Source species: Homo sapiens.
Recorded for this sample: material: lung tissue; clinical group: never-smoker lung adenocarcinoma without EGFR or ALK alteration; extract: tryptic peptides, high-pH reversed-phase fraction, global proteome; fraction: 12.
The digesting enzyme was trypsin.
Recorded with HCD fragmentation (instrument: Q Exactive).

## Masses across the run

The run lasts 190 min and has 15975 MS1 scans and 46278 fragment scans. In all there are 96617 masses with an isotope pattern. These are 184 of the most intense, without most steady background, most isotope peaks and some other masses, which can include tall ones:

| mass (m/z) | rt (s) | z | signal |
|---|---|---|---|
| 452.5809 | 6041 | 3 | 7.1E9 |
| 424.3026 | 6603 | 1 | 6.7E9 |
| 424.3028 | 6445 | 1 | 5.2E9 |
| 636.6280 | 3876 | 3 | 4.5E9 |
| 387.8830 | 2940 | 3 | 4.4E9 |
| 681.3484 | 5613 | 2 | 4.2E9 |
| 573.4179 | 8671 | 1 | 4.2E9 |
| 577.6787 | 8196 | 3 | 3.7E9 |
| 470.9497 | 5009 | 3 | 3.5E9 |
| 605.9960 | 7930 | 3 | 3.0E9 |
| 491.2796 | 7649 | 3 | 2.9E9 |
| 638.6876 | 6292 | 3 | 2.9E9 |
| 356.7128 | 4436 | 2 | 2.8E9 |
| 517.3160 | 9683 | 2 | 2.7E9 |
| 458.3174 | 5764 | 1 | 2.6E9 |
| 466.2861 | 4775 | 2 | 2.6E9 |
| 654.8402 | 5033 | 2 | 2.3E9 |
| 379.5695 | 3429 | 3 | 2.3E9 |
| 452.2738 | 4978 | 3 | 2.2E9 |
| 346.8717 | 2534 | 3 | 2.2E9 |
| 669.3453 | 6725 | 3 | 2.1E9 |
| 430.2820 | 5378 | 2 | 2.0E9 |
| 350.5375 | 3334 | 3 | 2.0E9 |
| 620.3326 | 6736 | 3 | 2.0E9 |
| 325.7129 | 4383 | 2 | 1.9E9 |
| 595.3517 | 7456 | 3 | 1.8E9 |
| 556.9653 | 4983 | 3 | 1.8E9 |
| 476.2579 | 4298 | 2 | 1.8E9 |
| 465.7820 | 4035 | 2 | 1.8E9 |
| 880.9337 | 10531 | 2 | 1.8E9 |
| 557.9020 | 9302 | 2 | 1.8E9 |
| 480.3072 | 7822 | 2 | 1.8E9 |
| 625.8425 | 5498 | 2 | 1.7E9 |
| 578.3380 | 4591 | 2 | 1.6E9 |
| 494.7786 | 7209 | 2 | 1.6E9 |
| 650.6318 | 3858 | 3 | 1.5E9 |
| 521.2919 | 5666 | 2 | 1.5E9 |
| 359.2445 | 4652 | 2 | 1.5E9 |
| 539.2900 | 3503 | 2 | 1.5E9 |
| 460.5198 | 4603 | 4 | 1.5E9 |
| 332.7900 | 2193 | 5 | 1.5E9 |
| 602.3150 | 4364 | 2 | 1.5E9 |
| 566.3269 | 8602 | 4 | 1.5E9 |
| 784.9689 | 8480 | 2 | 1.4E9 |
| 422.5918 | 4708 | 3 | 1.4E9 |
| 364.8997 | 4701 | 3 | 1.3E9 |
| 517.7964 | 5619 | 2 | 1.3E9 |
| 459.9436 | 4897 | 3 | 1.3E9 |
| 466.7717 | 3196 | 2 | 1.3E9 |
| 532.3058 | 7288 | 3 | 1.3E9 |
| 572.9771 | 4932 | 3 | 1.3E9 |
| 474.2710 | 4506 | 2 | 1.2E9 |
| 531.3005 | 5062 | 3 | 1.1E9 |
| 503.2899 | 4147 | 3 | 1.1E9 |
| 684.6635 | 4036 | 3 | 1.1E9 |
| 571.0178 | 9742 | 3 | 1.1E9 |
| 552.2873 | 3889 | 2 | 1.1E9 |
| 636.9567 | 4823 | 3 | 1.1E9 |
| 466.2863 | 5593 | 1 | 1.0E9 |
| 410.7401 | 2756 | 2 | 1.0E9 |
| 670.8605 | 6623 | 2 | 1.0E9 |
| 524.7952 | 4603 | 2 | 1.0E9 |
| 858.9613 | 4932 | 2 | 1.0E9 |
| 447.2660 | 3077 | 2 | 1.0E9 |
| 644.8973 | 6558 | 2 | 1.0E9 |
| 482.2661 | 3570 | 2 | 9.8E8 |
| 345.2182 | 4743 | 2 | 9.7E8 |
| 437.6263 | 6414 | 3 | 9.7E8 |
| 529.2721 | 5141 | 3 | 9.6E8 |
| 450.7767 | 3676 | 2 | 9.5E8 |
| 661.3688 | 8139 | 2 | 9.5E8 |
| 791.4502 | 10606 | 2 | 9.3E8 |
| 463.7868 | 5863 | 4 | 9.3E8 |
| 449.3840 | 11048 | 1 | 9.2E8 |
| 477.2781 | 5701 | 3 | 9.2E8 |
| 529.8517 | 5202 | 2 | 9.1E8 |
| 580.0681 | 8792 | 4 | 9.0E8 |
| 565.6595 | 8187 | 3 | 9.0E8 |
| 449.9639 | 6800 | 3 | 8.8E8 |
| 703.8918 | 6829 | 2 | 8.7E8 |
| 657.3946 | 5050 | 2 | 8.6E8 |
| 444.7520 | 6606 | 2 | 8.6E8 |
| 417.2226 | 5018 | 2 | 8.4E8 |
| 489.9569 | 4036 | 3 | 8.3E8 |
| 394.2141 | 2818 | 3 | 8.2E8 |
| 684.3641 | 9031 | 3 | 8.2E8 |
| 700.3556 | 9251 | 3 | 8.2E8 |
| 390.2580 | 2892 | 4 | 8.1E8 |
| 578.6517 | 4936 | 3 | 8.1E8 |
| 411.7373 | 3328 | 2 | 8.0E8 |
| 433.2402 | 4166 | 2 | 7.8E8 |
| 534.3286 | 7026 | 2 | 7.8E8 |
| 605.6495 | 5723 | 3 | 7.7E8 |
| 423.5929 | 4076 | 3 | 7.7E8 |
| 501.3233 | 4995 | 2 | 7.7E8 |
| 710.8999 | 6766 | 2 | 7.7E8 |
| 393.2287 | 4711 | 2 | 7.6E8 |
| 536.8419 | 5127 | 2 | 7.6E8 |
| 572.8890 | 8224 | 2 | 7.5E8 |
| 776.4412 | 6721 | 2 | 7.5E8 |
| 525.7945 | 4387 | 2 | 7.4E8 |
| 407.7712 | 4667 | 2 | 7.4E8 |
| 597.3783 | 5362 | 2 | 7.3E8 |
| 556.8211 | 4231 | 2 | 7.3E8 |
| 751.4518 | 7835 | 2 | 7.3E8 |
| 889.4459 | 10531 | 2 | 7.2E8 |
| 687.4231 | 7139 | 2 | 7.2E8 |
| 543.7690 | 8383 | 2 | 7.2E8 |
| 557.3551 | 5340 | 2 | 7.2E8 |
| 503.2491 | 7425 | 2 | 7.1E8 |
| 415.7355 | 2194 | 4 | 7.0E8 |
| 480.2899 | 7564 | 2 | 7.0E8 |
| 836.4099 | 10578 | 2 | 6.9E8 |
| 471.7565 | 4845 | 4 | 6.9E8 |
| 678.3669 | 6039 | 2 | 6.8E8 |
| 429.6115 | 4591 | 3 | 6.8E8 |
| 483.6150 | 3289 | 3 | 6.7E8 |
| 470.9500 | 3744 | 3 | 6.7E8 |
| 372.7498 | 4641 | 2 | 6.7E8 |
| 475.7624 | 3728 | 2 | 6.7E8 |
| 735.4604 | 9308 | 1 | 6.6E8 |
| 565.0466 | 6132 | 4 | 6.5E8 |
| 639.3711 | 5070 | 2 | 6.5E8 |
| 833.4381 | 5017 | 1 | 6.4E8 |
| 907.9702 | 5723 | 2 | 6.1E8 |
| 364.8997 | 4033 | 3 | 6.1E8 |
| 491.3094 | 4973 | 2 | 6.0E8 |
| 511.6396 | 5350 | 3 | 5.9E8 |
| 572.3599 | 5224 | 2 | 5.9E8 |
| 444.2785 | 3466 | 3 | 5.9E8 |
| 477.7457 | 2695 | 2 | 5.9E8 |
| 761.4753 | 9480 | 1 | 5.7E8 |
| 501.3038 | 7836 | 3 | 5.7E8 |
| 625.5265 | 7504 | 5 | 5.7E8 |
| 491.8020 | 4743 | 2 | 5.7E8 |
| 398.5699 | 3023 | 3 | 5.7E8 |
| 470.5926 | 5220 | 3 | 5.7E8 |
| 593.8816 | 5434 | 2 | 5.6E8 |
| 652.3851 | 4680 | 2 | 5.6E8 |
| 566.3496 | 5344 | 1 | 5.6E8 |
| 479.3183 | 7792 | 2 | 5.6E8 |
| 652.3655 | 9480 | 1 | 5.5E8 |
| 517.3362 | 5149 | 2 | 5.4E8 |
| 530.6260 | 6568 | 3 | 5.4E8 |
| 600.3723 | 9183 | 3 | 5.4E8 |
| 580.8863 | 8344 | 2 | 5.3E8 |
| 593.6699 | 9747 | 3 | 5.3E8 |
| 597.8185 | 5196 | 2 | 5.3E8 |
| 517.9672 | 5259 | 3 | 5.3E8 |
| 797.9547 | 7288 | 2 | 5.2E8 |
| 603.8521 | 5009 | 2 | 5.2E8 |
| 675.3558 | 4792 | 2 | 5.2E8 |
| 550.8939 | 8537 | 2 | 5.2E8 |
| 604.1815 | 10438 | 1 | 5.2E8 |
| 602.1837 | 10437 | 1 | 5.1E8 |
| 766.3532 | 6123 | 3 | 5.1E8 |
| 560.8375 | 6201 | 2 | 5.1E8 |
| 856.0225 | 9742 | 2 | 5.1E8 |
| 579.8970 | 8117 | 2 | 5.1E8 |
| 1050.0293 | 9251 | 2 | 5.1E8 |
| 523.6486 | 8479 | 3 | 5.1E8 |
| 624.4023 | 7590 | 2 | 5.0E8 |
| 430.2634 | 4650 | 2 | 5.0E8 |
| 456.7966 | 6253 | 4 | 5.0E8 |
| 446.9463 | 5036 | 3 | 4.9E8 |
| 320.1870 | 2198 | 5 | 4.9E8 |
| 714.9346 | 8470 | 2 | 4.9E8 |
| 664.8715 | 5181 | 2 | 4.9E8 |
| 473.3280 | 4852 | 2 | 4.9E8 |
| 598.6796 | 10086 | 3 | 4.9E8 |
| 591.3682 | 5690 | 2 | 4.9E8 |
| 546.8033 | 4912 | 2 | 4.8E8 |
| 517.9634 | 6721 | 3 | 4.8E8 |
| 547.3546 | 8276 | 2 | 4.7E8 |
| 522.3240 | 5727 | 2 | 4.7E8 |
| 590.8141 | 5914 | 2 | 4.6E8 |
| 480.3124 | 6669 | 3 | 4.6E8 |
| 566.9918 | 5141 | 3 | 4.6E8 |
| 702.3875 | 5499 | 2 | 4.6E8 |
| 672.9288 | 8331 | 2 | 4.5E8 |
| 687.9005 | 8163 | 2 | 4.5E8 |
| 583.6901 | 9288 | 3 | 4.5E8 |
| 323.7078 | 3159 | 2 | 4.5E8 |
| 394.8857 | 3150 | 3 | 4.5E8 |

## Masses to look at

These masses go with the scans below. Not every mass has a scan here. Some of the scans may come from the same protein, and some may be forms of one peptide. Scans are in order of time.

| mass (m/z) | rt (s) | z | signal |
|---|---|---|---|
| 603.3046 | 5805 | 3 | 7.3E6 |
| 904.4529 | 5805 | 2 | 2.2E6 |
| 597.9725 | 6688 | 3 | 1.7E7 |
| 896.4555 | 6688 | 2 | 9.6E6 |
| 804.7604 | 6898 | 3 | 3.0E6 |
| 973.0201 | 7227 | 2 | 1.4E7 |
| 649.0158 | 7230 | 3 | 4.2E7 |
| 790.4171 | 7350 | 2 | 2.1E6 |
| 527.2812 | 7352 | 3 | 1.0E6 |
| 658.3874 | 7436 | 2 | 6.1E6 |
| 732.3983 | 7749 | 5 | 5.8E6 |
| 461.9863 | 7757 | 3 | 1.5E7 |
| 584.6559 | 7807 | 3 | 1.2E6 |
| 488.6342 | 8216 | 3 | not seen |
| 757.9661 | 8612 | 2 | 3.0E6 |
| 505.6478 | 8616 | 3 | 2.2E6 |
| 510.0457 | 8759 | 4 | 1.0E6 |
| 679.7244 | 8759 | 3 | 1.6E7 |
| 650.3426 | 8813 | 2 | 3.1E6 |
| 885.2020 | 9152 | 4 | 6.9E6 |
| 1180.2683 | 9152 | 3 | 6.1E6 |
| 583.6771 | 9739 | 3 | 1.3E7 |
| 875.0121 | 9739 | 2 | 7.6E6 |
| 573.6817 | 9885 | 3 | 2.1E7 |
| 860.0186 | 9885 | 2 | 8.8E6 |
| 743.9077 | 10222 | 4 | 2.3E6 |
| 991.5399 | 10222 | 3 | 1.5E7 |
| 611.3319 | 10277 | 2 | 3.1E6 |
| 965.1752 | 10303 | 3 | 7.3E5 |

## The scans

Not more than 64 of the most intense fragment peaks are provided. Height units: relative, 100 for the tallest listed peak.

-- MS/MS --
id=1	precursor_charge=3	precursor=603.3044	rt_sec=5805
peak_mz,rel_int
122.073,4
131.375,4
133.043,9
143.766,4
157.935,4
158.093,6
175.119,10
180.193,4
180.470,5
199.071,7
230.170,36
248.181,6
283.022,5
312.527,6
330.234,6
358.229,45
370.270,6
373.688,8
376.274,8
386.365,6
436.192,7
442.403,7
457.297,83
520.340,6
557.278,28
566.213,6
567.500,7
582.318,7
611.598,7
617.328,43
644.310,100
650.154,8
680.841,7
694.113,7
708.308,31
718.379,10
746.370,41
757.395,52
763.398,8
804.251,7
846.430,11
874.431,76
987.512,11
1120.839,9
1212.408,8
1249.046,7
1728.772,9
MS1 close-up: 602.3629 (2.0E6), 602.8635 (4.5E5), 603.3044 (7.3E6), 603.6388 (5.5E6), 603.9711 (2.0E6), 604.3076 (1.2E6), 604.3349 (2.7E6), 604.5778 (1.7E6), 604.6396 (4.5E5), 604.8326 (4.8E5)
Peaks accounted for:
y(1)	175.119
y(3)	436.192
y(6)	708.308
b(1)	358.229
b(2)	457.297
b(3)	617.328
b(4)	746.370
b(5)	874.431
b(6)	987.512
y(1)-NH3	158.093
y(5)-CH4SO	557.278
y(6)-CH4SO	644.310
y(7)-CH4SO	757.395
a(1)	330.234
a(4)	718.379
a(5)	846.430
imm. C(cam)	133.043
tag ion	230.170
Call: [TMT6plex]-QVC[Carbamidomethyl]EQLISGQM[Oxidation]NR - almost certain
From: Collagen alpha-1(XII) chain (COL12A1, Q99715)

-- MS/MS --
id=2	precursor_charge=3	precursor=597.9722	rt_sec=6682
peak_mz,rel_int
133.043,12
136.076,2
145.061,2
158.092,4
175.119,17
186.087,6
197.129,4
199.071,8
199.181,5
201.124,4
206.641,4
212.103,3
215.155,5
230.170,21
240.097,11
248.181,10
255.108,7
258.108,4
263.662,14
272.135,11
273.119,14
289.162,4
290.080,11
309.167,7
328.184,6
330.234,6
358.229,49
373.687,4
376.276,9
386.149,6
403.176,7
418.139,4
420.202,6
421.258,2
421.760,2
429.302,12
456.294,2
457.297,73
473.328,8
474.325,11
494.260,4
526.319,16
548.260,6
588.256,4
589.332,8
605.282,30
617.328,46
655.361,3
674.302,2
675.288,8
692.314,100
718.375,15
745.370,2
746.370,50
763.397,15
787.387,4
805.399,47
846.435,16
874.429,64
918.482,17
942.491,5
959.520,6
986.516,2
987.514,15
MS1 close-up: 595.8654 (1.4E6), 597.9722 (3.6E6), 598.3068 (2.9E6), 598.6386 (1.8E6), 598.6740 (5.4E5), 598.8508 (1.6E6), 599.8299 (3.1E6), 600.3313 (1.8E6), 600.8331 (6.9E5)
Compared with scan 1, the neutral mass is about 16.00 Da lighter. Shared peaks include scan 1's b(1), b(2), b(3), b(4), b(5), b(6) and y(1). Moved by the same mass: that scan's y(3) to 420.202, y(6) to 692.314.
Peaks accounted for:
y(1)	175.119
y(2)	289.162
y(3)	420.202
y(4)	548.260
y(5)	605.282
y(6)	692.314
y(7)	805.399
y(8)	918.482
b(1)	358.229
b(2)	457.297
b(3)	617.328
b(4)	746.370
b(5)	874.429
b(6)	987.514
y(1)-NH3	158.092
y(2)-NH3	272.135
y(3)-NH3	403.176
y(5)-NH3	588.256
y(6)-H2O	674.302
y(6)-NH3	675.288
y(7)-H2O	787.387
a(1)	330.234
a(2)	429.302
a(3)	589.332
a(4)	718.375
a(5)	846.435
a(6)	959.520
internal SG	145.061
internal GQ	186.087
internal IS	201.124
internal EQ-H2O	240.097
internal SGQ-H2O	255.108
internal EQ	258.108
internal SGQ	273.119
internal C[Carbamidomethyl]E	290.080
internal C[Carbamidomethyl]EQ	418.139
imm. C(cam)	133.043
tag ion	230.170
Call: [TMT6plex]-QVC[Carbamidomethyl]EQLISGQMNR - almost certain
From: Collagen alpha-1(XII) chain (COL12A1, Q99715)

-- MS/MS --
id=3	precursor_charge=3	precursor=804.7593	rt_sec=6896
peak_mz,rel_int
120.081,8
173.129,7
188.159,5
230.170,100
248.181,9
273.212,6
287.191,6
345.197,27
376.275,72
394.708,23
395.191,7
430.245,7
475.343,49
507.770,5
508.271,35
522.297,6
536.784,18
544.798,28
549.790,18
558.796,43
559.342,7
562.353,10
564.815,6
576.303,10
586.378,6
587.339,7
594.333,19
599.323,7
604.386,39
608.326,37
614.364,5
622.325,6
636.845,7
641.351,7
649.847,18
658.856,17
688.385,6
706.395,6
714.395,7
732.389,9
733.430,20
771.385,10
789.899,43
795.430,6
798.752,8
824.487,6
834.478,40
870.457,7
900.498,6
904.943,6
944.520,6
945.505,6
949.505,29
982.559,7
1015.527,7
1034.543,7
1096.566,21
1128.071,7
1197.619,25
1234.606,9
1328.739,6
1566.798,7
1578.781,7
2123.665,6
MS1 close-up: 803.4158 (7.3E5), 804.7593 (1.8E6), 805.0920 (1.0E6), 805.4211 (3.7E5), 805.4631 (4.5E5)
Peaks accounted for:
y(1)	376.275
y(2)	475.343
y(3)	604.386
y(4)	733.430
y(5)	834.478
y(6)	949.505
y(7)	1096.566
y(8)	1197.619
y(16)++	1034.543
b(1)	345.197
b(5)++	394.708
b(7)	1015.527
b(7)++	508.271
b(8)++	558.796
b(9)++	608.326
b(10)++	658.856
b(11)++	732.389
b(12)	1578.781
b(12)++	789.899
b(14)++	904.943
y(3)-H2O	586.378
b(4)-H2O	641.351
b(5)-NH3	771.385
b(6)-NH3	870.457
b(8)-H2O++	549.790
b(10)-H2O++	649.847
precursor-H2O+++	798.752
imm. F	120.081
tag ion	230.170
Call: [TMT6plex]-DTRGEVQTVTFDTEEVK[TMT6plex] - almost certain
From: Collagen alpha-1(XII) chain (COL12A1, Q99715)

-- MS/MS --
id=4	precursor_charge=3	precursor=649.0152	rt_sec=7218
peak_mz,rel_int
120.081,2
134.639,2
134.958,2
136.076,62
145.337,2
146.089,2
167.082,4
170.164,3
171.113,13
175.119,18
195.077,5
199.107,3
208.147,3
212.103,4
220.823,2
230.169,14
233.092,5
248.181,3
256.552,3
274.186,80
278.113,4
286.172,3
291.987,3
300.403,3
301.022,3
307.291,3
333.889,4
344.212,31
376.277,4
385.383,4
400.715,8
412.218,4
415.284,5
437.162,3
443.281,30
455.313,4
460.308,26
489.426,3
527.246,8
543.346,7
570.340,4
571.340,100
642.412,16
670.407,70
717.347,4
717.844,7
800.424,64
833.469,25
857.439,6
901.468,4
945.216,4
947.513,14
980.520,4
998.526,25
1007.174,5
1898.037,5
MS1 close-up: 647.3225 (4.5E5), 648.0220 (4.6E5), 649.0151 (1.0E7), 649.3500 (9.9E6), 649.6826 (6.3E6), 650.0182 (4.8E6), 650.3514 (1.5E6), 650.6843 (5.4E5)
Peaks accounted for:
y(1)	175.119
y(2)	274.186
y(7)	800.424
y(7)++	400.715
y(8)	901.468
y(9)	998.526
b(1)	344.212
b(2)	443.281
b(3)	571.340
b(4)	670.407
b(5)	833.469
b(6)	947.513
y(9)-H2O	980.520
a(2)	415.284
a(3)	543.346
a(4)	642.412
internal PT-CO	171.113
internal PT	199.107
internal NP	212.103
internal YN	278.113
internal PNSL	412.218
internal PNSLD	527.246
imm. Y	136.076
tag ion	230.169
Call: [TMT6plex]-NVQVYNPTPNSLDVR - almost certain
From: Collagen alpha-1(XII) chain (COL12A1, Q99715)

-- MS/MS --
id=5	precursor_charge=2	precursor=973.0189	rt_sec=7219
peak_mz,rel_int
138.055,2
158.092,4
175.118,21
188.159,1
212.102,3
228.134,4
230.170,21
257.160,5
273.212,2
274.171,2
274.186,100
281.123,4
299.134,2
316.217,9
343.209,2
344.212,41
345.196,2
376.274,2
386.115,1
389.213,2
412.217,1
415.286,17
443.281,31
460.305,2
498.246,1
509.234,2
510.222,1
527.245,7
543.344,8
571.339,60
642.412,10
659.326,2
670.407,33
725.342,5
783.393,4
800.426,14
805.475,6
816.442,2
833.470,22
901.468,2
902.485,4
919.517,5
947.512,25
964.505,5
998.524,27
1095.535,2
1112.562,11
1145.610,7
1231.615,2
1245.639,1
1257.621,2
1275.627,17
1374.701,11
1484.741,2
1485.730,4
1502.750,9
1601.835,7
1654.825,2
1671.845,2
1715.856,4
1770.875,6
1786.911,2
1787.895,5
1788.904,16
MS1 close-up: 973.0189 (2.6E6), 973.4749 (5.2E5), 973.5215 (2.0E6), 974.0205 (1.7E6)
The same neutral mass as scan 4, at another charge and at about the same time. Shared peaks include that scan's b(4), b(5), b(6), y(1), y(2), y(7), y(8) and y(9).
Peaks accounted for:
y(1)	175.118
y(2)	274.186
y(3)	389.213
y(7)	800.426
y(8)	901.468
y(9)	998.524
y(10)	1112.562
y(11)	1275.627
y(12)	1374.701
y(13)	1502.750
y(14)	1601.835
b(1)	344.212
b(2)	443.281
b(3)	571.339
b(4)	670.407
b(5)	833.470
b(6)	947.512
b(8)	1145.610
b(13)	1671.845
y(1)-NH3	158.092
y(2)-NH3	257.160
y(7)-NH3	783.393
y(10)-NH3	1095.535
y(11)-H2O	1257.621
y(13)-H2O	1484.741
y(13)-NH3	1485.730
b(5)-NH3	816.442
b(13)-NH3	1654.825
a(1)	316.217
a(2)	415.286
a(3)	543.344
a(4)	642.412
a(5)	805.475
a(6)	919.517
precursor-NH3++	964.505
internal NP	212.102
internal VQ	228.134
internal PNS-H2O	281.123
internal PNS	299.134
internal PNSL	412.217
internal PNSLD	527.245
tag ion	230.170
Call: [TMT6plex]-NVQVYNPTPNSLDVR - almost certain
From: Collagen alpha-1(XII) chain (COL12A1, Q99715)

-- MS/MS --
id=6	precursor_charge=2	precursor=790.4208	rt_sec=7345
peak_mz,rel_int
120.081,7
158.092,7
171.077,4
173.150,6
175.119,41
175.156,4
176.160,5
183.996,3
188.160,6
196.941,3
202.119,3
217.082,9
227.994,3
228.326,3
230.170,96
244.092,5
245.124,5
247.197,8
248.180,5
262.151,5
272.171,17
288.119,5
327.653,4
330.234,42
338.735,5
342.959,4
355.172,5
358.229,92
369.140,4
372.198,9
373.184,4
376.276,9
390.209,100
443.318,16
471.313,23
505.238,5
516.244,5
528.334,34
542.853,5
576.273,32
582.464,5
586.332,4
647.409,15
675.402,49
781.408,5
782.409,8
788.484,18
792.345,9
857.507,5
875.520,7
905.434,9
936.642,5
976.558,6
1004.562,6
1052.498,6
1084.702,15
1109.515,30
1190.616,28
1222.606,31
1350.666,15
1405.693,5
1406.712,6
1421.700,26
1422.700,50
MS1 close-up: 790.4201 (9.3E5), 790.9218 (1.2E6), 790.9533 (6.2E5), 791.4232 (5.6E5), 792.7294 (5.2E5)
Peaks accounted for:
y(1)	175.119
y(2)	262.151
y(3)	390.209
y(4)	505.238
y(5)	576.273
y(7)	792.345
y(8)	905.434
y(9)	1052.498
y(10)	1109.515
y(11)	1222.606
b(1)	358.229
b(2)	471.313
b(3)	528.334
b(4)	675.402
b(5)	788.484
b(6)	875.520
b(7)	1004.562
b(9)	1190.616
y(1)-NH3	158.092
y(2)-NH3	245.124
y(3)-H2O	372.198
y(3)-NH3	373.184
b(6)-H2O	857.507
a(1)	330.234
a(2)	443.318
a(4)	647.409
precursor-H2O++	781.408
internal SE	217.082
internal DQ	244.092
internal SEA	288.119
imm. F	120.081
tag ion	230.170
Call: [TMT6plex]-QLGFISEADQSR - almost certain
From: Nuclear receptor-binding protein (NRBP1, Q9UHY1)

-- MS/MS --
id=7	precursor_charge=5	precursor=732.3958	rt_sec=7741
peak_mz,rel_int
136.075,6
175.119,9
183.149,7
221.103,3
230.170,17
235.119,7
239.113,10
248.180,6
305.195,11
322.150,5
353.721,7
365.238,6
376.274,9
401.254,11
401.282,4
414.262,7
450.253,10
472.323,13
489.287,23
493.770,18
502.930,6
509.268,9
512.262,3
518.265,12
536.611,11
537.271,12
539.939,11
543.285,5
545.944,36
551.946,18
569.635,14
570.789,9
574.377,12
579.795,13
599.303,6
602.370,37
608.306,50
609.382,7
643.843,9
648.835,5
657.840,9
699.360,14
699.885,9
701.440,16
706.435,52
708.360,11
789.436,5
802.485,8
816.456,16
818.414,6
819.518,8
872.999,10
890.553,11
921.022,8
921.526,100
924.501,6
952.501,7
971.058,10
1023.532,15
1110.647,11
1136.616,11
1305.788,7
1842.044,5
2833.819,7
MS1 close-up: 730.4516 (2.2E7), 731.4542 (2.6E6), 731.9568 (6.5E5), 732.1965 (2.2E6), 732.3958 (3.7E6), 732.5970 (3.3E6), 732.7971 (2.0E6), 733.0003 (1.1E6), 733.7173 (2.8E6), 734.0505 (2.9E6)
Peaks accounted for: -
Call: unassigned

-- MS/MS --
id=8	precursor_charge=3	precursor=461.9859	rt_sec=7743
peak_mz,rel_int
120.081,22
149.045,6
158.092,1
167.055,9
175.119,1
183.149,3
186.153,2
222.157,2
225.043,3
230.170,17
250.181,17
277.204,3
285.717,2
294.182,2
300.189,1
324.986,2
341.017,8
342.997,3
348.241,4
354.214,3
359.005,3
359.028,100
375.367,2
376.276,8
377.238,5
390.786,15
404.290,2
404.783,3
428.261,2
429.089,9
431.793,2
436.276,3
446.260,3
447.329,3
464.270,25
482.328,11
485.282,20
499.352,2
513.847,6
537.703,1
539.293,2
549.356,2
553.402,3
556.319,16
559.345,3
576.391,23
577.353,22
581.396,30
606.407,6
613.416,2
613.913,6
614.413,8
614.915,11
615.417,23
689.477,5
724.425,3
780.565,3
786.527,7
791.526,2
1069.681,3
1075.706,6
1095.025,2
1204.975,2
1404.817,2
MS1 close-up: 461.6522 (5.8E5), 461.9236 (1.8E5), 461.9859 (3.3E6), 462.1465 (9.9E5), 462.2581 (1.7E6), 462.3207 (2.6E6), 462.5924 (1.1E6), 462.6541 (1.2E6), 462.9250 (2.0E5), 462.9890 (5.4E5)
Peaks accounted for:
y(1)	376.276
y(3)	576.391
y(4)	689.477
y(5)	786.527
b(2)	499.352
b(2)++	250.181
b(4)++	348.241
b(5)++	404.783
b(2)-NH3	482.328
b(3)-NH3	581.396
b(5)-NH3	791.526
tag ion	230.170
Call: [TMT6plex]-LRVPILSK[TMT6plex] - almost certain
From: Lymphocyte cytosolic protein 2 (LCP2, Q13094)

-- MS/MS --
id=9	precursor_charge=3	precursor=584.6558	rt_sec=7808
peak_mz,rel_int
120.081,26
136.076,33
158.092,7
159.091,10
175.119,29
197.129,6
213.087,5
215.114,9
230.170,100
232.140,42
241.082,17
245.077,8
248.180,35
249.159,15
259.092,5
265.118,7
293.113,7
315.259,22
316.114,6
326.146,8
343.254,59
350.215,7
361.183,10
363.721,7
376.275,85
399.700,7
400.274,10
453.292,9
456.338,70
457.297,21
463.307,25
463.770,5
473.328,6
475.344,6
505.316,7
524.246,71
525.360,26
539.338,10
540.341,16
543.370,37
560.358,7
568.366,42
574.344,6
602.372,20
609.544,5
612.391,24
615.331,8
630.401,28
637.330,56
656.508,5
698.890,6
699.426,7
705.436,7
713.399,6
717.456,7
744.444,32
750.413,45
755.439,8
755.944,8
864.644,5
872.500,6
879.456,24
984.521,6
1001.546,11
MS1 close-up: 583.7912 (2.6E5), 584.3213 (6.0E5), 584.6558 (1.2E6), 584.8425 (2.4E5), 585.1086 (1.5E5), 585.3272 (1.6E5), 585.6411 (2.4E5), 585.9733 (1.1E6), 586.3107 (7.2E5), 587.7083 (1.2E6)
Peaks accounted for:
y(1)	175.119
y(2)	232.140
y(3)	361.183
y(4)	524.246
y(5)	637.330
y(6)	750.413
y(7)	879.456
b(1)	343.254
b(2)	456.338
b(3)	543.370
b(4)	630.401
b(5)	744.444
b(6)	872.500
b(7)	1001.546
y(1)-NH3	158.092
y(2)-NH3	215.114
b(3)-H2O	525.360
b(4)-H2O	612.391
b(7)-NH3	984.521
a(1)	315.259
internal YE-CO	265.118
internal YE	293.113
imm. Y	136.076
tag ion	230.170
Call: [TMT6plex]-IISSNQELIYEGR isolated at M+1 - almost certain
From: Serine/threonine-protein kinase TBK1 (TBK1, Q9UHD2)

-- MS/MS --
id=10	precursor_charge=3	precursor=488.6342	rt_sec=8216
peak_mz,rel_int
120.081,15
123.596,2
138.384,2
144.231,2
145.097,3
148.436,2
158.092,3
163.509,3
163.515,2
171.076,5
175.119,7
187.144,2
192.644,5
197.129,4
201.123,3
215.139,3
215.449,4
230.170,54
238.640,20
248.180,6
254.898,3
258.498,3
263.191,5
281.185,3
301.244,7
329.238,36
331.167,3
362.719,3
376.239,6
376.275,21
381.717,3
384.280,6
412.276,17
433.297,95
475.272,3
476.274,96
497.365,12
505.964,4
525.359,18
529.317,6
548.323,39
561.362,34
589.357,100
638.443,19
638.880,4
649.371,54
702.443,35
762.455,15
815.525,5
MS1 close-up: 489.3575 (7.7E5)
Peaks accounted for:
y(1)	376.275
y(2)	433.297
y(3)	548.323
y(4)	649.371
y(5)	762.455
b(1)	329.238
b(2)	476.274
b(3)	589.357
b(4)	702.443
b(5)	815.525
b(2)-CH4SO	412.276
b(3)-CH4SO	525.359
b(4)-CH4SO	638.443
a(1)	301.244
a(3)	561.362
internal IT-CO	187.144
internal IT-H2O	197.129
internal IT	215.139
tag ion	230.170
Call: [TMT6plex]-VM[Oxidation]ILITDGK[TMT6plex] - almost certain
From: Collagen alpha-1(XII) chain (COL12A1, Q99715)

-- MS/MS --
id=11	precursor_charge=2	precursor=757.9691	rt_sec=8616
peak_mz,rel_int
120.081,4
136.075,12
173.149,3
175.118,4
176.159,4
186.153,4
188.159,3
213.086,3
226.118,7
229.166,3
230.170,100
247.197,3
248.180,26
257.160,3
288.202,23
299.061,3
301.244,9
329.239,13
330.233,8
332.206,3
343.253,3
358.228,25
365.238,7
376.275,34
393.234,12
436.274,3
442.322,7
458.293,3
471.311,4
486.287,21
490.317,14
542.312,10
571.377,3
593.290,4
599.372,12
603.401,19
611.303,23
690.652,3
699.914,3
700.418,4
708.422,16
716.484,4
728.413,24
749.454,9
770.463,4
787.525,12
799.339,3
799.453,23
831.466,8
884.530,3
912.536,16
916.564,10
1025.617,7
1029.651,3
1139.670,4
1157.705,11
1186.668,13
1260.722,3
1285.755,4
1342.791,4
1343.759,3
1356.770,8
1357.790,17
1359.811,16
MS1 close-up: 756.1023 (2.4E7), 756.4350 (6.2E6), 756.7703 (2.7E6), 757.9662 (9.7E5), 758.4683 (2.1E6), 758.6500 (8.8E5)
Peaks accounted for:
y(1)	376.275
y(2)	490.317
y(3)	603.401
y(4)	716.484
y(5)	787.525
y(6)	916.564
y(7)	1029.651
y(8)	1157.705
b(1)	358.228
b(2)	486.287
b(3)	599.372
b(4)	728.413
b(5)	799.453
b(6)	912.536
b(7)	1025.617
b(8)	1139.670
a(1)	330.233
a(2)	458.293
a(3)	571.377
a(4)	700.418
precursor-NH3++	749.454
tag ion	230.170
Call: [TMT6plex]-QQLEALLNK[TMT6plex] - almost certain
From: N-alpha-acetyltransferase 38, NatC auxiliary subunit (NAA38, Q9BRA0)

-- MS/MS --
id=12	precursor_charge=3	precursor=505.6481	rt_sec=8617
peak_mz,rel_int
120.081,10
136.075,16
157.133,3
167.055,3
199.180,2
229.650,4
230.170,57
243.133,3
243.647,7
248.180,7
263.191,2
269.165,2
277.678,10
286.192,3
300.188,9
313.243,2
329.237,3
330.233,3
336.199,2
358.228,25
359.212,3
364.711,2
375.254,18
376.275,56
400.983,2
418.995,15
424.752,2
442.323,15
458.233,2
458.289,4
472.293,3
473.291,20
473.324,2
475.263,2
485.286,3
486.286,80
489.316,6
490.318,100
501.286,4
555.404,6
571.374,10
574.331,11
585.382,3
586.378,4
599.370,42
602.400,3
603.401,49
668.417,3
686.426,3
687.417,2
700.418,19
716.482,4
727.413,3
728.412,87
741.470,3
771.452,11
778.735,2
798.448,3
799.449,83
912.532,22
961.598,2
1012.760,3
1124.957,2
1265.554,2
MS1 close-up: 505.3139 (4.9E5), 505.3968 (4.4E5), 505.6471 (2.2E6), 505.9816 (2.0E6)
The same neutral mass as scan 11, in a different charge state and at about the same time. Recurring here: scan 11's b(3), b(4), b(5), b(6), y(1), y(2), y(3) and y(4).
Peaks accounted for:
y(1)	376.275
y(2)	490.318
y(3)	603.401
y(4)	716.482
b(1)	358.228
b(2)	486.286
b(3)	599.370
b(4)	728.412
b(5)	799.449
b(6)	912.532
y(2)-NH3	473.291
y(3)-NH3	586.378
a(1)	330.233
a(2)	458.289
a(3)	571.374
a(4)	700.418
a(5)	771.452
internal LE	243.133
tag ion	230.170
Call: [TMT6plex]-QQLEALLNK[TMT6plex] - almost certain
From: N-alpha-acetyltransferase 38, NatC auxiliary subunit (NAA38, Q9BRA0)

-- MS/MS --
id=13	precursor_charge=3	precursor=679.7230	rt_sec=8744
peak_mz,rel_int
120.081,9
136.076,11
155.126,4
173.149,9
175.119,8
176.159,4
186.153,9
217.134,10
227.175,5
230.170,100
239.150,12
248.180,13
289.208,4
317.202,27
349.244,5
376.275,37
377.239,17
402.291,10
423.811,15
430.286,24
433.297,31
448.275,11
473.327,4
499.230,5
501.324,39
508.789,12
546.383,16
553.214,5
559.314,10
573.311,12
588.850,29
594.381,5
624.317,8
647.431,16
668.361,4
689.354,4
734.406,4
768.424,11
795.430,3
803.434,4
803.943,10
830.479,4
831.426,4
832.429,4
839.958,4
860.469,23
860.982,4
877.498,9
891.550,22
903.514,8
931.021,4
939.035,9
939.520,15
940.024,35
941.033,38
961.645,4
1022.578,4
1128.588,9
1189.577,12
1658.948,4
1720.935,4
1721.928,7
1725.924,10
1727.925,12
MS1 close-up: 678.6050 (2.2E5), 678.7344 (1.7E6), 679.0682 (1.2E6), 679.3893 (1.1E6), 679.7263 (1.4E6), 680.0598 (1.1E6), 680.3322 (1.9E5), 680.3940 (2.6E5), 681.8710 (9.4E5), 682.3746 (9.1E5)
Peaks accounted for:
y(1)	376.275
y(2)	433.297
y(3)	546.383
y(4)	647.431
y(6)	891.550
y(8)++	588.850
y(11)++	768.424
y(12)++	803.943
b(1)	317.202
b(2)	430.286
b(3)	501.324
b(6)	860.469
b(7)++	508.789
b(8)++	573.311
y(12)-NH3++	795.430
b(8)-NH3	1128.588
a(1)	289.208
a(2)	402.291
a(3)	473.327
imm. F	120.081
tag ion	230.170
Call: [TMT6plex]-SLAPFDREPFTLGK[TMT6plex] isolated at M+1 - almost certain
From: Lymphocyte cytosolic protein 2 (LCP2, Q13094)

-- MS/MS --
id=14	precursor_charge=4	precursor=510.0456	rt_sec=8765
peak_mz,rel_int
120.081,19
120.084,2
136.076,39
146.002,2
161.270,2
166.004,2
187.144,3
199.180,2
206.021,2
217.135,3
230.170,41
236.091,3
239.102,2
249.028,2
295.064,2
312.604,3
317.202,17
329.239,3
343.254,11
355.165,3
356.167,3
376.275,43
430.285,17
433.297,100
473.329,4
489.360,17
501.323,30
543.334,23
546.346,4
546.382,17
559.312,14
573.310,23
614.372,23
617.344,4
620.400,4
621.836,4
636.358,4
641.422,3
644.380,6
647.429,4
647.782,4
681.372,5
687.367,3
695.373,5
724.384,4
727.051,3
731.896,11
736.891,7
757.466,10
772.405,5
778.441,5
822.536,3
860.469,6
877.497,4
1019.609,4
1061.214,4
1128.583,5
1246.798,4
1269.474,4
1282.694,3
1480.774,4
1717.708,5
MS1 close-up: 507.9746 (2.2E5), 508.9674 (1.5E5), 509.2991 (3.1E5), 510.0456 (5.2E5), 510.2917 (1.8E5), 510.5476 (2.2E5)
Peaks accounted for:
y(1)	376.275
y(2)	433.297
y(3)	546.382
y(4)	647.429
b(1)	317.202
b(2)	430.285
b(3)	501.323
b(6)	860.469
b(8)++	573.310
b(9)++	621.836
b(10)++	695.373
b(8)-NH3	1128.583
b(11)-H2O++	736.891
a(3)	473.329
imm. F	120.081
tag ion	230.170
Call: [TMT6plex]-SLAPFDREPFTLGK[TMT6plex] isolated at M+1 - almost certain
From: Lymphocyte cytosolic protein 2 (LCP2, Q13094)

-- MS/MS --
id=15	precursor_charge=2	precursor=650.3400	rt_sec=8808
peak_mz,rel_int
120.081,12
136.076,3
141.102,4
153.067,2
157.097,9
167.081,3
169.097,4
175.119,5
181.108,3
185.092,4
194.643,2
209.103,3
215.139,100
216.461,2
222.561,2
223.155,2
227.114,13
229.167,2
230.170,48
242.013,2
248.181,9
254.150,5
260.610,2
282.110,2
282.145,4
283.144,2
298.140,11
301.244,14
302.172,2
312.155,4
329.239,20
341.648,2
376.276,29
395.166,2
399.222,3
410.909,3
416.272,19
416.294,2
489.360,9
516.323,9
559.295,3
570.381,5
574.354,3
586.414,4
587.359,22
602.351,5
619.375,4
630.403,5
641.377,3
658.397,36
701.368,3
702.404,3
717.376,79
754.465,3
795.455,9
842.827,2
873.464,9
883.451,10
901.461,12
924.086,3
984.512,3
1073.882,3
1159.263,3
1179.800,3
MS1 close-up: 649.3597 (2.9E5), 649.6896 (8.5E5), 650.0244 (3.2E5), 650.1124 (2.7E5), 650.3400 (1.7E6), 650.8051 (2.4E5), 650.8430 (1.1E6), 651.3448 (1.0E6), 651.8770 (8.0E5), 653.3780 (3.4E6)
Peaks accounted for:
y(2)	215.139
y(3)	302.172
y(4)	399.222
b(1)	329.239
b(2)	416.272
b(3)	602.351
b(4)	717.376
b(6)	901.461
b(6)-H2O	883.451
a(1)	301.244
a(3)	574.354
a(6)	873.464
internal PS-CO	157.097
internal PS-H2O	167.081
internal PS	185.092
internal PSP	282.145
tag ion	230.170
Call: [TMT6plex]-VSWDPSPSPV - almost certain
From: Collagen alpha-1(XII) chain (COL12A1, Q99715)

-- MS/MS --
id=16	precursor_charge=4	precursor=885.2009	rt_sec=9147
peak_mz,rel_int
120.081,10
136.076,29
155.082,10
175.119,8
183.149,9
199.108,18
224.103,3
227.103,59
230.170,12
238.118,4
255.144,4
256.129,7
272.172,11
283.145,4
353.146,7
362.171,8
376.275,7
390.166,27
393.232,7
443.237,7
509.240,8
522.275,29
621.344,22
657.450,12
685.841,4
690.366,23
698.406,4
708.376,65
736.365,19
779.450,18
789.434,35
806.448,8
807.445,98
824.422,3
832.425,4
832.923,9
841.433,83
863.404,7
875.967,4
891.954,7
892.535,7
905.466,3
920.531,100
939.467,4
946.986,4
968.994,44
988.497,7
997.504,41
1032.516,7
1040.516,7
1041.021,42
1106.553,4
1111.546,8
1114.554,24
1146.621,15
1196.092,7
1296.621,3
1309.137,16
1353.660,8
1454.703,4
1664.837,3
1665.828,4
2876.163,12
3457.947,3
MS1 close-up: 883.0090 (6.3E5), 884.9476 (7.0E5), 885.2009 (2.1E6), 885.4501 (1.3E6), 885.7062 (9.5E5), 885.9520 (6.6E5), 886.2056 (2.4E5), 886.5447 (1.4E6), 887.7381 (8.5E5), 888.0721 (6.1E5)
Peaks accounted for:
y(1)	175.119
y(2)	272.172
y(4)	443.237
y(6)	698.406
y(13)++	685.841
y(14)++	736.365
y(16)++	841.433
y(17)++	891.954
y(19)++	968.994
y(20)++	997.504
y(21)++	1041.021
y(22)++	1114.554
y(23)++	1196.092
y(25)++	1309.137
b(1)	393.232
b(2)	522.275
b(3)	621.344
b(4)	708.376
b(5)	807.445
b(6)	920.531
b(8)	1146.621
y(2)-NH3	255.144
y(8)-NH3	939.467
y(9)-NH3	1040.516
y(10)-NH3	1111.546
y(12)-NH3	1296.621
y(13)-NH3	1353.660
y(14)-NH3	1454.703
y(16)-NH3	1664.837
y(16)-H2O++	832.425
y(16)-NH3++	832.923
y(20)-H2O++	988.497
y(21)-NH3++	1032.516
b(4)-H2O	690.366
b(5)-H2O	789.434
a(5)	779.450
a(6)	892.535
internal GP	155.082
internal TP	199.108
internal PE	227.103
internal PGT-H2O	238.118
internal PGT	256.129
internal PEY	390.166
imm. F	120.081
imm. Y	136.076
tag ion	230.170
y(16)-NH3 M+1	1665.828
Call: [TMT6plex]-YEVSVIPEYFSGPGTPLTGNAATEEVRGNPR isolated at M+1 - almost certain
From: Collagen alpha-1(XII) chain (COL12A1, Q99715)

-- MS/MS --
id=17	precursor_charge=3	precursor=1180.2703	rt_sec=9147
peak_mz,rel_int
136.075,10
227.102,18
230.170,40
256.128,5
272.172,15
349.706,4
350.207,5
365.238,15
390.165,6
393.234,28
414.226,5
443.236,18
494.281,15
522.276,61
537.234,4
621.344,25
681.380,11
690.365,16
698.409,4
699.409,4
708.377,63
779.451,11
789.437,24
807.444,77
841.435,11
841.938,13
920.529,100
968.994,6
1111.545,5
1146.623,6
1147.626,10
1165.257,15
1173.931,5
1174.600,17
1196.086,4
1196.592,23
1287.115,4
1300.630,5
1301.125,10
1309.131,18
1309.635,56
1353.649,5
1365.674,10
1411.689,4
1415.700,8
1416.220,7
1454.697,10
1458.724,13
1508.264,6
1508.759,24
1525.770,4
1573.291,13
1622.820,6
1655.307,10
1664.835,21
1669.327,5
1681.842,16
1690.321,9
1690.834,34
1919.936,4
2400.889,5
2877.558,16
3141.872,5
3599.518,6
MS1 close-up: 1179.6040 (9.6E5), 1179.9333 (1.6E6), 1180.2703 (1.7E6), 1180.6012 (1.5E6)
Peaks accounted for:
y(2)	272.172
y(4)	443.236
y(6)	698.409
y(6)++	349.706
y(7)++	414.226
y(16)++	841.435
y(19)++	968.994
y(23)++	1196.086
y(25)++	1309.131
y(26)++	1365.674
y(28)++	1458.724
y(29)++	1508.264
b(1)	393.234
b(2)	522.276
b(3)	621.344
b(4)	708.377
b(5)	807.444
b(6)	920.529
b(8)	1146.623
y(6)-NH3	681.380
y(10)-NH3	1111.545
y(13)-NH3	1353.649
y(14)-NH3	1454.697
y(16)-NH3	1664.835
y(25)-NH3++	1300.630
b(4)-H2O	690.365
b(5)-H2O	789.437
b(11)-H2O	1525.770
a(1)	365.238
a(2)	494.281
a(5)	779.451
precursor-NH3+++	1173.931
internal PE	227.102
internal PGT	256.128
internal PEY	390.165
internal PEYF	537.234
imm. Y	136.075
tag ion	230.170
y(6)++ M+1	350.207
y(6) M+1	699.409
y(16)++ M+1	841.938
b(8) M+1	1147.626
y(23)++ M+1	1196.592
y(25)-NH3++ M+1	1301.125
y(25)++ M+1	1309.635
y(29)++ M+1	1508.759
Call: [TMT6plex]-YEVSVIPEYFSGPGTPLTGNAATEEVRGNPR isolated at M+2 - highly likely
From: Collagen alpha-1(XII) chain (COL12A1, Q99715)

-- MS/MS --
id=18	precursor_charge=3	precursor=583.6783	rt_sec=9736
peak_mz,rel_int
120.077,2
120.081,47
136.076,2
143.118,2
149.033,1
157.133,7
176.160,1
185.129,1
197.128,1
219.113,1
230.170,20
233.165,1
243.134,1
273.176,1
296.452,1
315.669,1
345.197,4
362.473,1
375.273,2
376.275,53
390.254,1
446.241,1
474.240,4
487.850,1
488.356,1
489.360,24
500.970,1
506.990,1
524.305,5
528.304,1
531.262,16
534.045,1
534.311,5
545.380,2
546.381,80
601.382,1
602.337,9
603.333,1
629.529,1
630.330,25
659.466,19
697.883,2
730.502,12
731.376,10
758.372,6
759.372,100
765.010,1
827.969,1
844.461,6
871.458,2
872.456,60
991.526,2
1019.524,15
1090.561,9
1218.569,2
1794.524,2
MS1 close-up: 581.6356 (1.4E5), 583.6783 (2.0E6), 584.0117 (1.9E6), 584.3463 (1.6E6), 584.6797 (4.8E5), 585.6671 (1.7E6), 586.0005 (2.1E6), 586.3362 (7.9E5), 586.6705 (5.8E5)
Peaks accounted for:
y(1)	376.275
y(2)	489.360
y(3)	546.381
y(4)	659.466
y(5)	730.502
b(1)	345.197
b(2)	474.240
b(3)	531.262
b(4)	630.330
b(5)	759.372
b(6)	872.456
b(7)	1019.524
b(8)	1090.561
a(2)	446.241
a(4)	602.337
a(5)	731.376
a(6)	844.461
a(7)	991.526
internal AI-CO	157.133
internal AI	185.129
internal FA	219.113
internal EL	243.134
imm. F	120.081
tag ion	230.170
Call: [TMT6plex]-DEGVELFAIGIK[TMT6plex] - almost certain
From: Collagen alpha-1(XII) chain (COL12A1, Q99715)

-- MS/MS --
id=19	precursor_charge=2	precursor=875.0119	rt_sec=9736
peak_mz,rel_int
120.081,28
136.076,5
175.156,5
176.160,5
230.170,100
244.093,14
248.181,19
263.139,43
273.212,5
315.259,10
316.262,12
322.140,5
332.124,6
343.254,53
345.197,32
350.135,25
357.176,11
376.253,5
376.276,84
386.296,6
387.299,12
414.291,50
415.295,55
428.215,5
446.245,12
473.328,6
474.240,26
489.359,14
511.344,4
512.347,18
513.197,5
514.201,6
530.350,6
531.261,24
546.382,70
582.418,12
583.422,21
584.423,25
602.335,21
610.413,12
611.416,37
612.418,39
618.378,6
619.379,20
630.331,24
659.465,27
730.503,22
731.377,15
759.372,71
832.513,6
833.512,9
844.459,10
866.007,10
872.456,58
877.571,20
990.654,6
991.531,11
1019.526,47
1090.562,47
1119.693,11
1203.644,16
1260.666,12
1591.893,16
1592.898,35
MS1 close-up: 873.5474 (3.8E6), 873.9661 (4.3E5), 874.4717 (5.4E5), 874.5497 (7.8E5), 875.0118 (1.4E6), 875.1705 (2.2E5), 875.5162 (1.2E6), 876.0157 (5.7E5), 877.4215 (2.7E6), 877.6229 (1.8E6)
The same neutral mass as scan 18, at another charge and at about the same time. The peaks in common include scan 18's b(6), b(7), b(8), y(1), y(2), y(3), y(4) and y(5).
Peaks accounted for:
y(1)	376.276
y(2)	489.359
y(3)	546.382
y(4)	659.465
y(5)	730.503
y(6)	877.571
y(7)	990.654
y(8)	1119.693
b(1)	345.197
b(2)	474.240
b(3)	531.261
b(4)	630.331
b(5)	759.372
b(6)	872.456
b(7)	1019.526
b(8)	1090.562
b(9)	1203.644
b(10)	1260.666
a(2)	446.245
a(4)	602.335
a(5)	731.377
a(6)	844.459
a(7)	991.531
precursor-H2O++	866.007
imm. F	120.081
tag ion	230.170
Call: [TMT6plex]-DEGVELFAIGIK[TMT6plex] - almost certain
From: Collagen alpha-1(XII) chain (COL12A1, Q99715)

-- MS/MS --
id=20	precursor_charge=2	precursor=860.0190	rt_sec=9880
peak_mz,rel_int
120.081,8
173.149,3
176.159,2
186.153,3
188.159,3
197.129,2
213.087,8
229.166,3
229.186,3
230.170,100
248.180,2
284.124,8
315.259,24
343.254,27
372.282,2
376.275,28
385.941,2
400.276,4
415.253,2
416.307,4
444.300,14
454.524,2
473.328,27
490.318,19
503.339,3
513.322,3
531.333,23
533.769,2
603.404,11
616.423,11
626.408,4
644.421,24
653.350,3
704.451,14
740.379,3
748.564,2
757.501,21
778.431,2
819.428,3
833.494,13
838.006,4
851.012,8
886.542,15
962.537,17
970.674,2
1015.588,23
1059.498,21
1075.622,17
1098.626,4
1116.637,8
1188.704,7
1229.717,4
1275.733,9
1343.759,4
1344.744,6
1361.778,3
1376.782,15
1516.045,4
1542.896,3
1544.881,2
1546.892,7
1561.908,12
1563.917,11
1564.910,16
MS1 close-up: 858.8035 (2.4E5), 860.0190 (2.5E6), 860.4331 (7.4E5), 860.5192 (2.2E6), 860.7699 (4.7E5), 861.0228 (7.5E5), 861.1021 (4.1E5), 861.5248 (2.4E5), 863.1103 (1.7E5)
Peaks accounted for:
y(1)	376.275
y(2)	490.318
y(3)	603.404
y(4)	704.451
y(5)	833.494
y(6)	962.537
y(7)	1075.622
y(8)	1188.704
y(9)	1275.733
y(10)	1376.782
b(1)	343.254
b(2)	444.300
b(3)	531.333
b(4)	644.421
b(5)	757.501
b(6)	886.542
b(7)	1015.588
b(8)	1116.637
b(9)	1229.717
b(10)	1343.759
b(3)-H2O	513.322
b(4)-H2O	626.408
b(8)-H2O	1098.626
a(1)	315.259
a(2)	416.307
a(3)	503.339
a(4)	616.423
precursor-H2O++	851.012
internal TSLL	415.253
tag ion	230.170
Call: [TMT6plex]-LTSLLEETLNK[TMT6plex] - almost certain
From: Nuclear receptor-binding protein (NRBP1, Q9UHY1)

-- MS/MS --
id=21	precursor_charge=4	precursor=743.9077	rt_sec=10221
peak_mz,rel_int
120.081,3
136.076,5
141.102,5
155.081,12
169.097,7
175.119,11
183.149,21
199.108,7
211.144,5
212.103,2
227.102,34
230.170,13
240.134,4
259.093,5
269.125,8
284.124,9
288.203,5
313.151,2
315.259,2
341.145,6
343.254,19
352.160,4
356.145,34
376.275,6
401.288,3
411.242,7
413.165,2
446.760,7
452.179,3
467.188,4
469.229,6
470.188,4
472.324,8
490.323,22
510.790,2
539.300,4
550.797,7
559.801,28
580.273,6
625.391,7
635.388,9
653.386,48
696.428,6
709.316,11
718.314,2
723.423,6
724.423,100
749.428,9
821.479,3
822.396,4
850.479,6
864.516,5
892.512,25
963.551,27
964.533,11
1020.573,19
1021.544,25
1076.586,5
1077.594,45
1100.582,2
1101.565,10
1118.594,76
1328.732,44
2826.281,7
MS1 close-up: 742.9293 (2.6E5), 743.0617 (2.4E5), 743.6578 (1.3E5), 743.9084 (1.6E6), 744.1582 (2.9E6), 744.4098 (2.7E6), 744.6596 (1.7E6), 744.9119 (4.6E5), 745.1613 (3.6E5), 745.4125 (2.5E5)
Peaks accounted for:
y(1)	175.119
y(2)	288.203
y(3)	401.288
y(4)	472.324
y(5)	635.388
y(6)	749.428
y(7)	850.479
y(9)	1021.544
y(10)	1118.594
y(10)++	559.801
y(12)	1328.732
b(1)	343.254
b(2)	490.323
b(3)	653.386
b(4)	724.423
b(5)	821.479
b(6)	892.512
b(7)	963.551
b(8)	1020.573
b(9)	1077.594
y(10)-H2O	1100.582
y(10)-NH3	1101.565
y(10)-H2O++	550.797
a(1)	315.259
a(3)	625.391
a(4)	696.428
a(6)	864.516
internal AP-CO	141.102
internal GP	155.081
internal AP	169.097
internal PI-CO	183.149
internal PE-CO	199.108
internal PI	211.144
internal GGP	212.103
internal PE	227.102
internal APA	240.134
internal EE	259.093
internal PGN	269.125
internal GPE	284.124
internal GGPE	341.145
internal PEE	356.145
internal GPEE	413.165
internal PEEL	469.229
imm. F	120.081
imm. Y	136.076
tag ion	230.170
Call: [TMT6plex]-LFYAPAAGGPEELVPIPGNTNYAILR - almost certain
From: Collagen alpha-1(XII) chain (COL12A1, Q99715)

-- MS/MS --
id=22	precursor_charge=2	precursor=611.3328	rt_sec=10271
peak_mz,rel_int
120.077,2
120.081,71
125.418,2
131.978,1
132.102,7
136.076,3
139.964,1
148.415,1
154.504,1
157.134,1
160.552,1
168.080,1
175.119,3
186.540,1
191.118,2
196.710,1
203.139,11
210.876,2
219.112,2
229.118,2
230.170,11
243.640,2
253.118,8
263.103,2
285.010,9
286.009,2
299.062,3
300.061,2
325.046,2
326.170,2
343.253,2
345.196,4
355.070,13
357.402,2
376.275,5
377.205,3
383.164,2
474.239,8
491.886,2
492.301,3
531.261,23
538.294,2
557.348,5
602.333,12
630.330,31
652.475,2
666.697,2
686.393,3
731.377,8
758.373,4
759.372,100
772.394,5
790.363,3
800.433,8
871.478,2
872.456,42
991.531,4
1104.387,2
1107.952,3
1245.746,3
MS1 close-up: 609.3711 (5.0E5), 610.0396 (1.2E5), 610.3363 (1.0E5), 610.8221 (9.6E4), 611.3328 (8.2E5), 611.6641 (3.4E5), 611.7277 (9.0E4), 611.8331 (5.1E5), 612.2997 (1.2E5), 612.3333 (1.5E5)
Compared with scan 19, this peptide measures about 527.36 Da lighter. The peaks in common include scan 19's b(1), b(2), b(3), b(4), b(5) and b(6). Moved by the same mass: that scan's y(4) to 132.102 (y(1) here), y(5) to 203.139 (y(2) here).
Peaks accounted for:
y(1)	132.102
y(2)	203.139
b(1)	345.196
b(2)	474.239
b(3)	531.261
b(4)	630.330
b(5)	759.372
b(6)	872.456
a(5)	731.377
precursor-H2O++	602.333
internal FA-CO	191.118
internal FA	219.112
internal VE	229.118
imm. F	120.081
tag ion	230.170
Call: [TMT6plex]-DEGVELFAI - almost certain
From: Collagen alpha-1(XII) chain (COL12A1, Q99715)

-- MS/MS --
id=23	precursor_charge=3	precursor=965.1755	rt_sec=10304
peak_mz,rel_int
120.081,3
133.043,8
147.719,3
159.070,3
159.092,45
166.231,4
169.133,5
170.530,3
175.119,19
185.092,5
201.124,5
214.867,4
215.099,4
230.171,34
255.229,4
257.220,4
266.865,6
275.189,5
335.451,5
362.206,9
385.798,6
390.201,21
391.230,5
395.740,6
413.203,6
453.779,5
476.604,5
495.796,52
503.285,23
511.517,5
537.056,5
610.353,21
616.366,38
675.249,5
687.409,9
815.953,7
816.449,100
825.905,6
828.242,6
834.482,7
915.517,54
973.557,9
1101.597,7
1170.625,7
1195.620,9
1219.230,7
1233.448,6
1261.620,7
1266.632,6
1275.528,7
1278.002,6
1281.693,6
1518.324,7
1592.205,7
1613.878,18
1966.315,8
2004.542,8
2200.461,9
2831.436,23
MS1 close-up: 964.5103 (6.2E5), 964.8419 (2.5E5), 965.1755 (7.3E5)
Peaks accounted for:
y(1)	175.119
y(6)++	395.740
y(8)++	495.796
y(14)++	815.953
b(1)	390.201
b(2)	503.285
b(3)	616.366
b(4)	687.409
b(5)	816.449
b(6)	915.517
b(7)	1101.597
b(8)	1261.620
y(8)-NH3	973.557
y(14)-NH3	1613.878
a(1)	362.206
internal VT	201.124
internal PVTD	413.203
imm. F	120.081
imm. C(cam)	133.043
imm. W	159.092
tag ion	230.171
Call: [TMT6plex]-C[Carbamidomethyl]LIAEVWC[Carbamidomethyl]PVTDLDSIQFALRR isolated at M+2 - almost certain
From: V-type proton ATPase 116 kDa subunit a 1 (ATP6V0A1, Q93050)

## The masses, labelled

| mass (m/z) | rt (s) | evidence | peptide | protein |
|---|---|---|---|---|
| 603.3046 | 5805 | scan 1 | [TMT6plex]-QVC[Carbamidomethyl]EQLISGQM[Oxidation]NR | COL12A1 |
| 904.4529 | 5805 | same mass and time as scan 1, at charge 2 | [TMT6plex]-QVC[Carbamidomethyl]EQLISGQM[Oxidation]NR | COL12A1 |
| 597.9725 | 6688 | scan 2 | [TMT6plex]-QVC[Carbamidomethyl]EQLISGQMNR | COL12A1 |
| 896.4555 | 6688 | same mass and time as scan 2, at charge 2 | [TMT6plex]-QVC[Carbamidomethyl]EQLISGQMNR | COL12A1 |
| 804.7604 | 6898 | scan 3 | [TMT6plex]-DTRGEVQTVTFDTEEVK[TMT6plex] | COL12A1 |
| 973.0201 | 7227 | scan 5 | [TMT6plex]-NVQVYNPTPNSLDVR | COL12A1 |
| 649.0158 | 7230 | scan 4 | [TMT6plex]-NVQVYNPTPNSLDVR | COL12A1 |
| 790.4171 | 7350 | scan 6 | [TMT6plex]-QLGFISEADQSR | NRBP1 |
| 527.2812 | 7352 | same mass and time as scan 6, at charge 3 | [TMT6plex]-QLGFISEADQSR | NRBP1 |
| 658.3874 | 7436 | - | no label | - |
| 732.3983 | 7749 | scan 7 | no label | - |
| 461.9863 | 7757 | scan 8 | [TMT6plex]-LRVPILSK[TMT6plex] | LCP2 |
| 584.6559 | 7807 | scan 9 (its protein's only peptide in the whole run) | [TMT6plex]-IISSNQELIYEGR isolated at M+1 | TBK1 (rests on one peptide) |
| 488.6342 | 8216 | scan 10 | [TMT6plex]-VM[Oxidation]ILITDGK[TMT6plex] | COL12A1 |
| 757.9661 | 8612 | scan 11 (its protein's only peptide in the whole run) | [TMT6plex]-QQLEALLNK[TMT6plex] | NAA38 (rests on one peptide) |
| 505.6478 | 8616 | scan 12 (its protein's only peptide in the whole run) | [TMT6plex]-QQLEALLNK[TMT6plex] | NAA38 (rests on one peptide) |
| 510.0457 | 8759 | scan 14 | [TMT6plex]-SLAPFDREPFTLGK[TMT6plex] isolated at M+1 | LCP2 |
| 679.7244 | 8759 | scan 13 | [TMT6plex]-SLAPFDREPFTLGK[TMT6plex] isolated at M+1 | LCP2 |
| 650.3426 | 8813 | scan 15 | [TMT6plex]-VSWDPSPSPV | COL12A1 |
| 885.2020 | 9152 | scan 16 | [TMT6plex]-YEVSVIPEYFSGPGTPLTGNAATEEVRGNPR isolated at M+1 | COL12A1 |
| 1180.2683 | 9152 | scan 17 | [TMT6plex]-YEVSVIPEYFSGPGTPLTGNAATEEVRGNPR isolated at M+2 | COL12A1 |
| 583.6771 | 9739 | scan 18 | [TMT6plex]-DEGVELFAIGIK[TMT6plex] | COL12A1 |
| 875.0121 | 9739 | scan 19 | [TMT6plex]-DEGVELFAIGIK[TMT6plex] | COL12A1 |
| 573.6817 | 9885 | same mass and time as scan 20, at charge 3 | [TMT6plex]-LTSLLEETLNK[TMT6plex] | NRBP1 |
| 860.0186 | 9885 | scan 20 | [TMT6plex]-LTSLLEETLNK[TMT6plex] | NRBP1 |
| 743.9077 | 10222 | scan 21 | [TMT6plex]-LFYAPAAGGPEELVPIPGNTNYAILR | COL12A1 |
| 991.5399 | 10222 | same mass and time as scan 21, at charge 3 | [TMT6plex]-LFYAPAAGGPEELVPIPGNTNYAILR | COL12A1 |
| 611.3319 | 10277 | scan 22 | [TMT6plex]-DEGVELFAI | COL12A1 |
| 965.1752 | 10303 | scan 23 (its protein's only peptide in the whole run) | [TMT6plex]-C[Carbamidomethyl]LIAEVWC[Carbamidomethyl]PVTDLDSIQFALRR isolated at M+2 | ATP6V0A1 (rests on one peptide) |

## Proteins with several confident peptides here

- Scans 1, 2, 3, 4, 5, 10, 15, 16, 17, 18, 19, 21 and 22: 9 peptides of Collagen alpha-1(XII) chain (COL12A1, Q99715). These scans cover residues 544-552, 788-818, 1325-1336, 1876-1901, 1939-1953, 2134-2143, 2625-2641 and 2910-2922 of its 3063 residues.
- Scans 6 and 20: 2 peptides of Nuclear receptor-binding protein (NRBP1, Q9UHY1). These scans cover residues 495-517 of its 535 residues.
- Scans 8, 13 and 14: 2 peptides of Lymphocyte cytosolic protein 2 (LCP2, Q13094). These scans cover residues 60-67 and 246-259 of its 533 residues.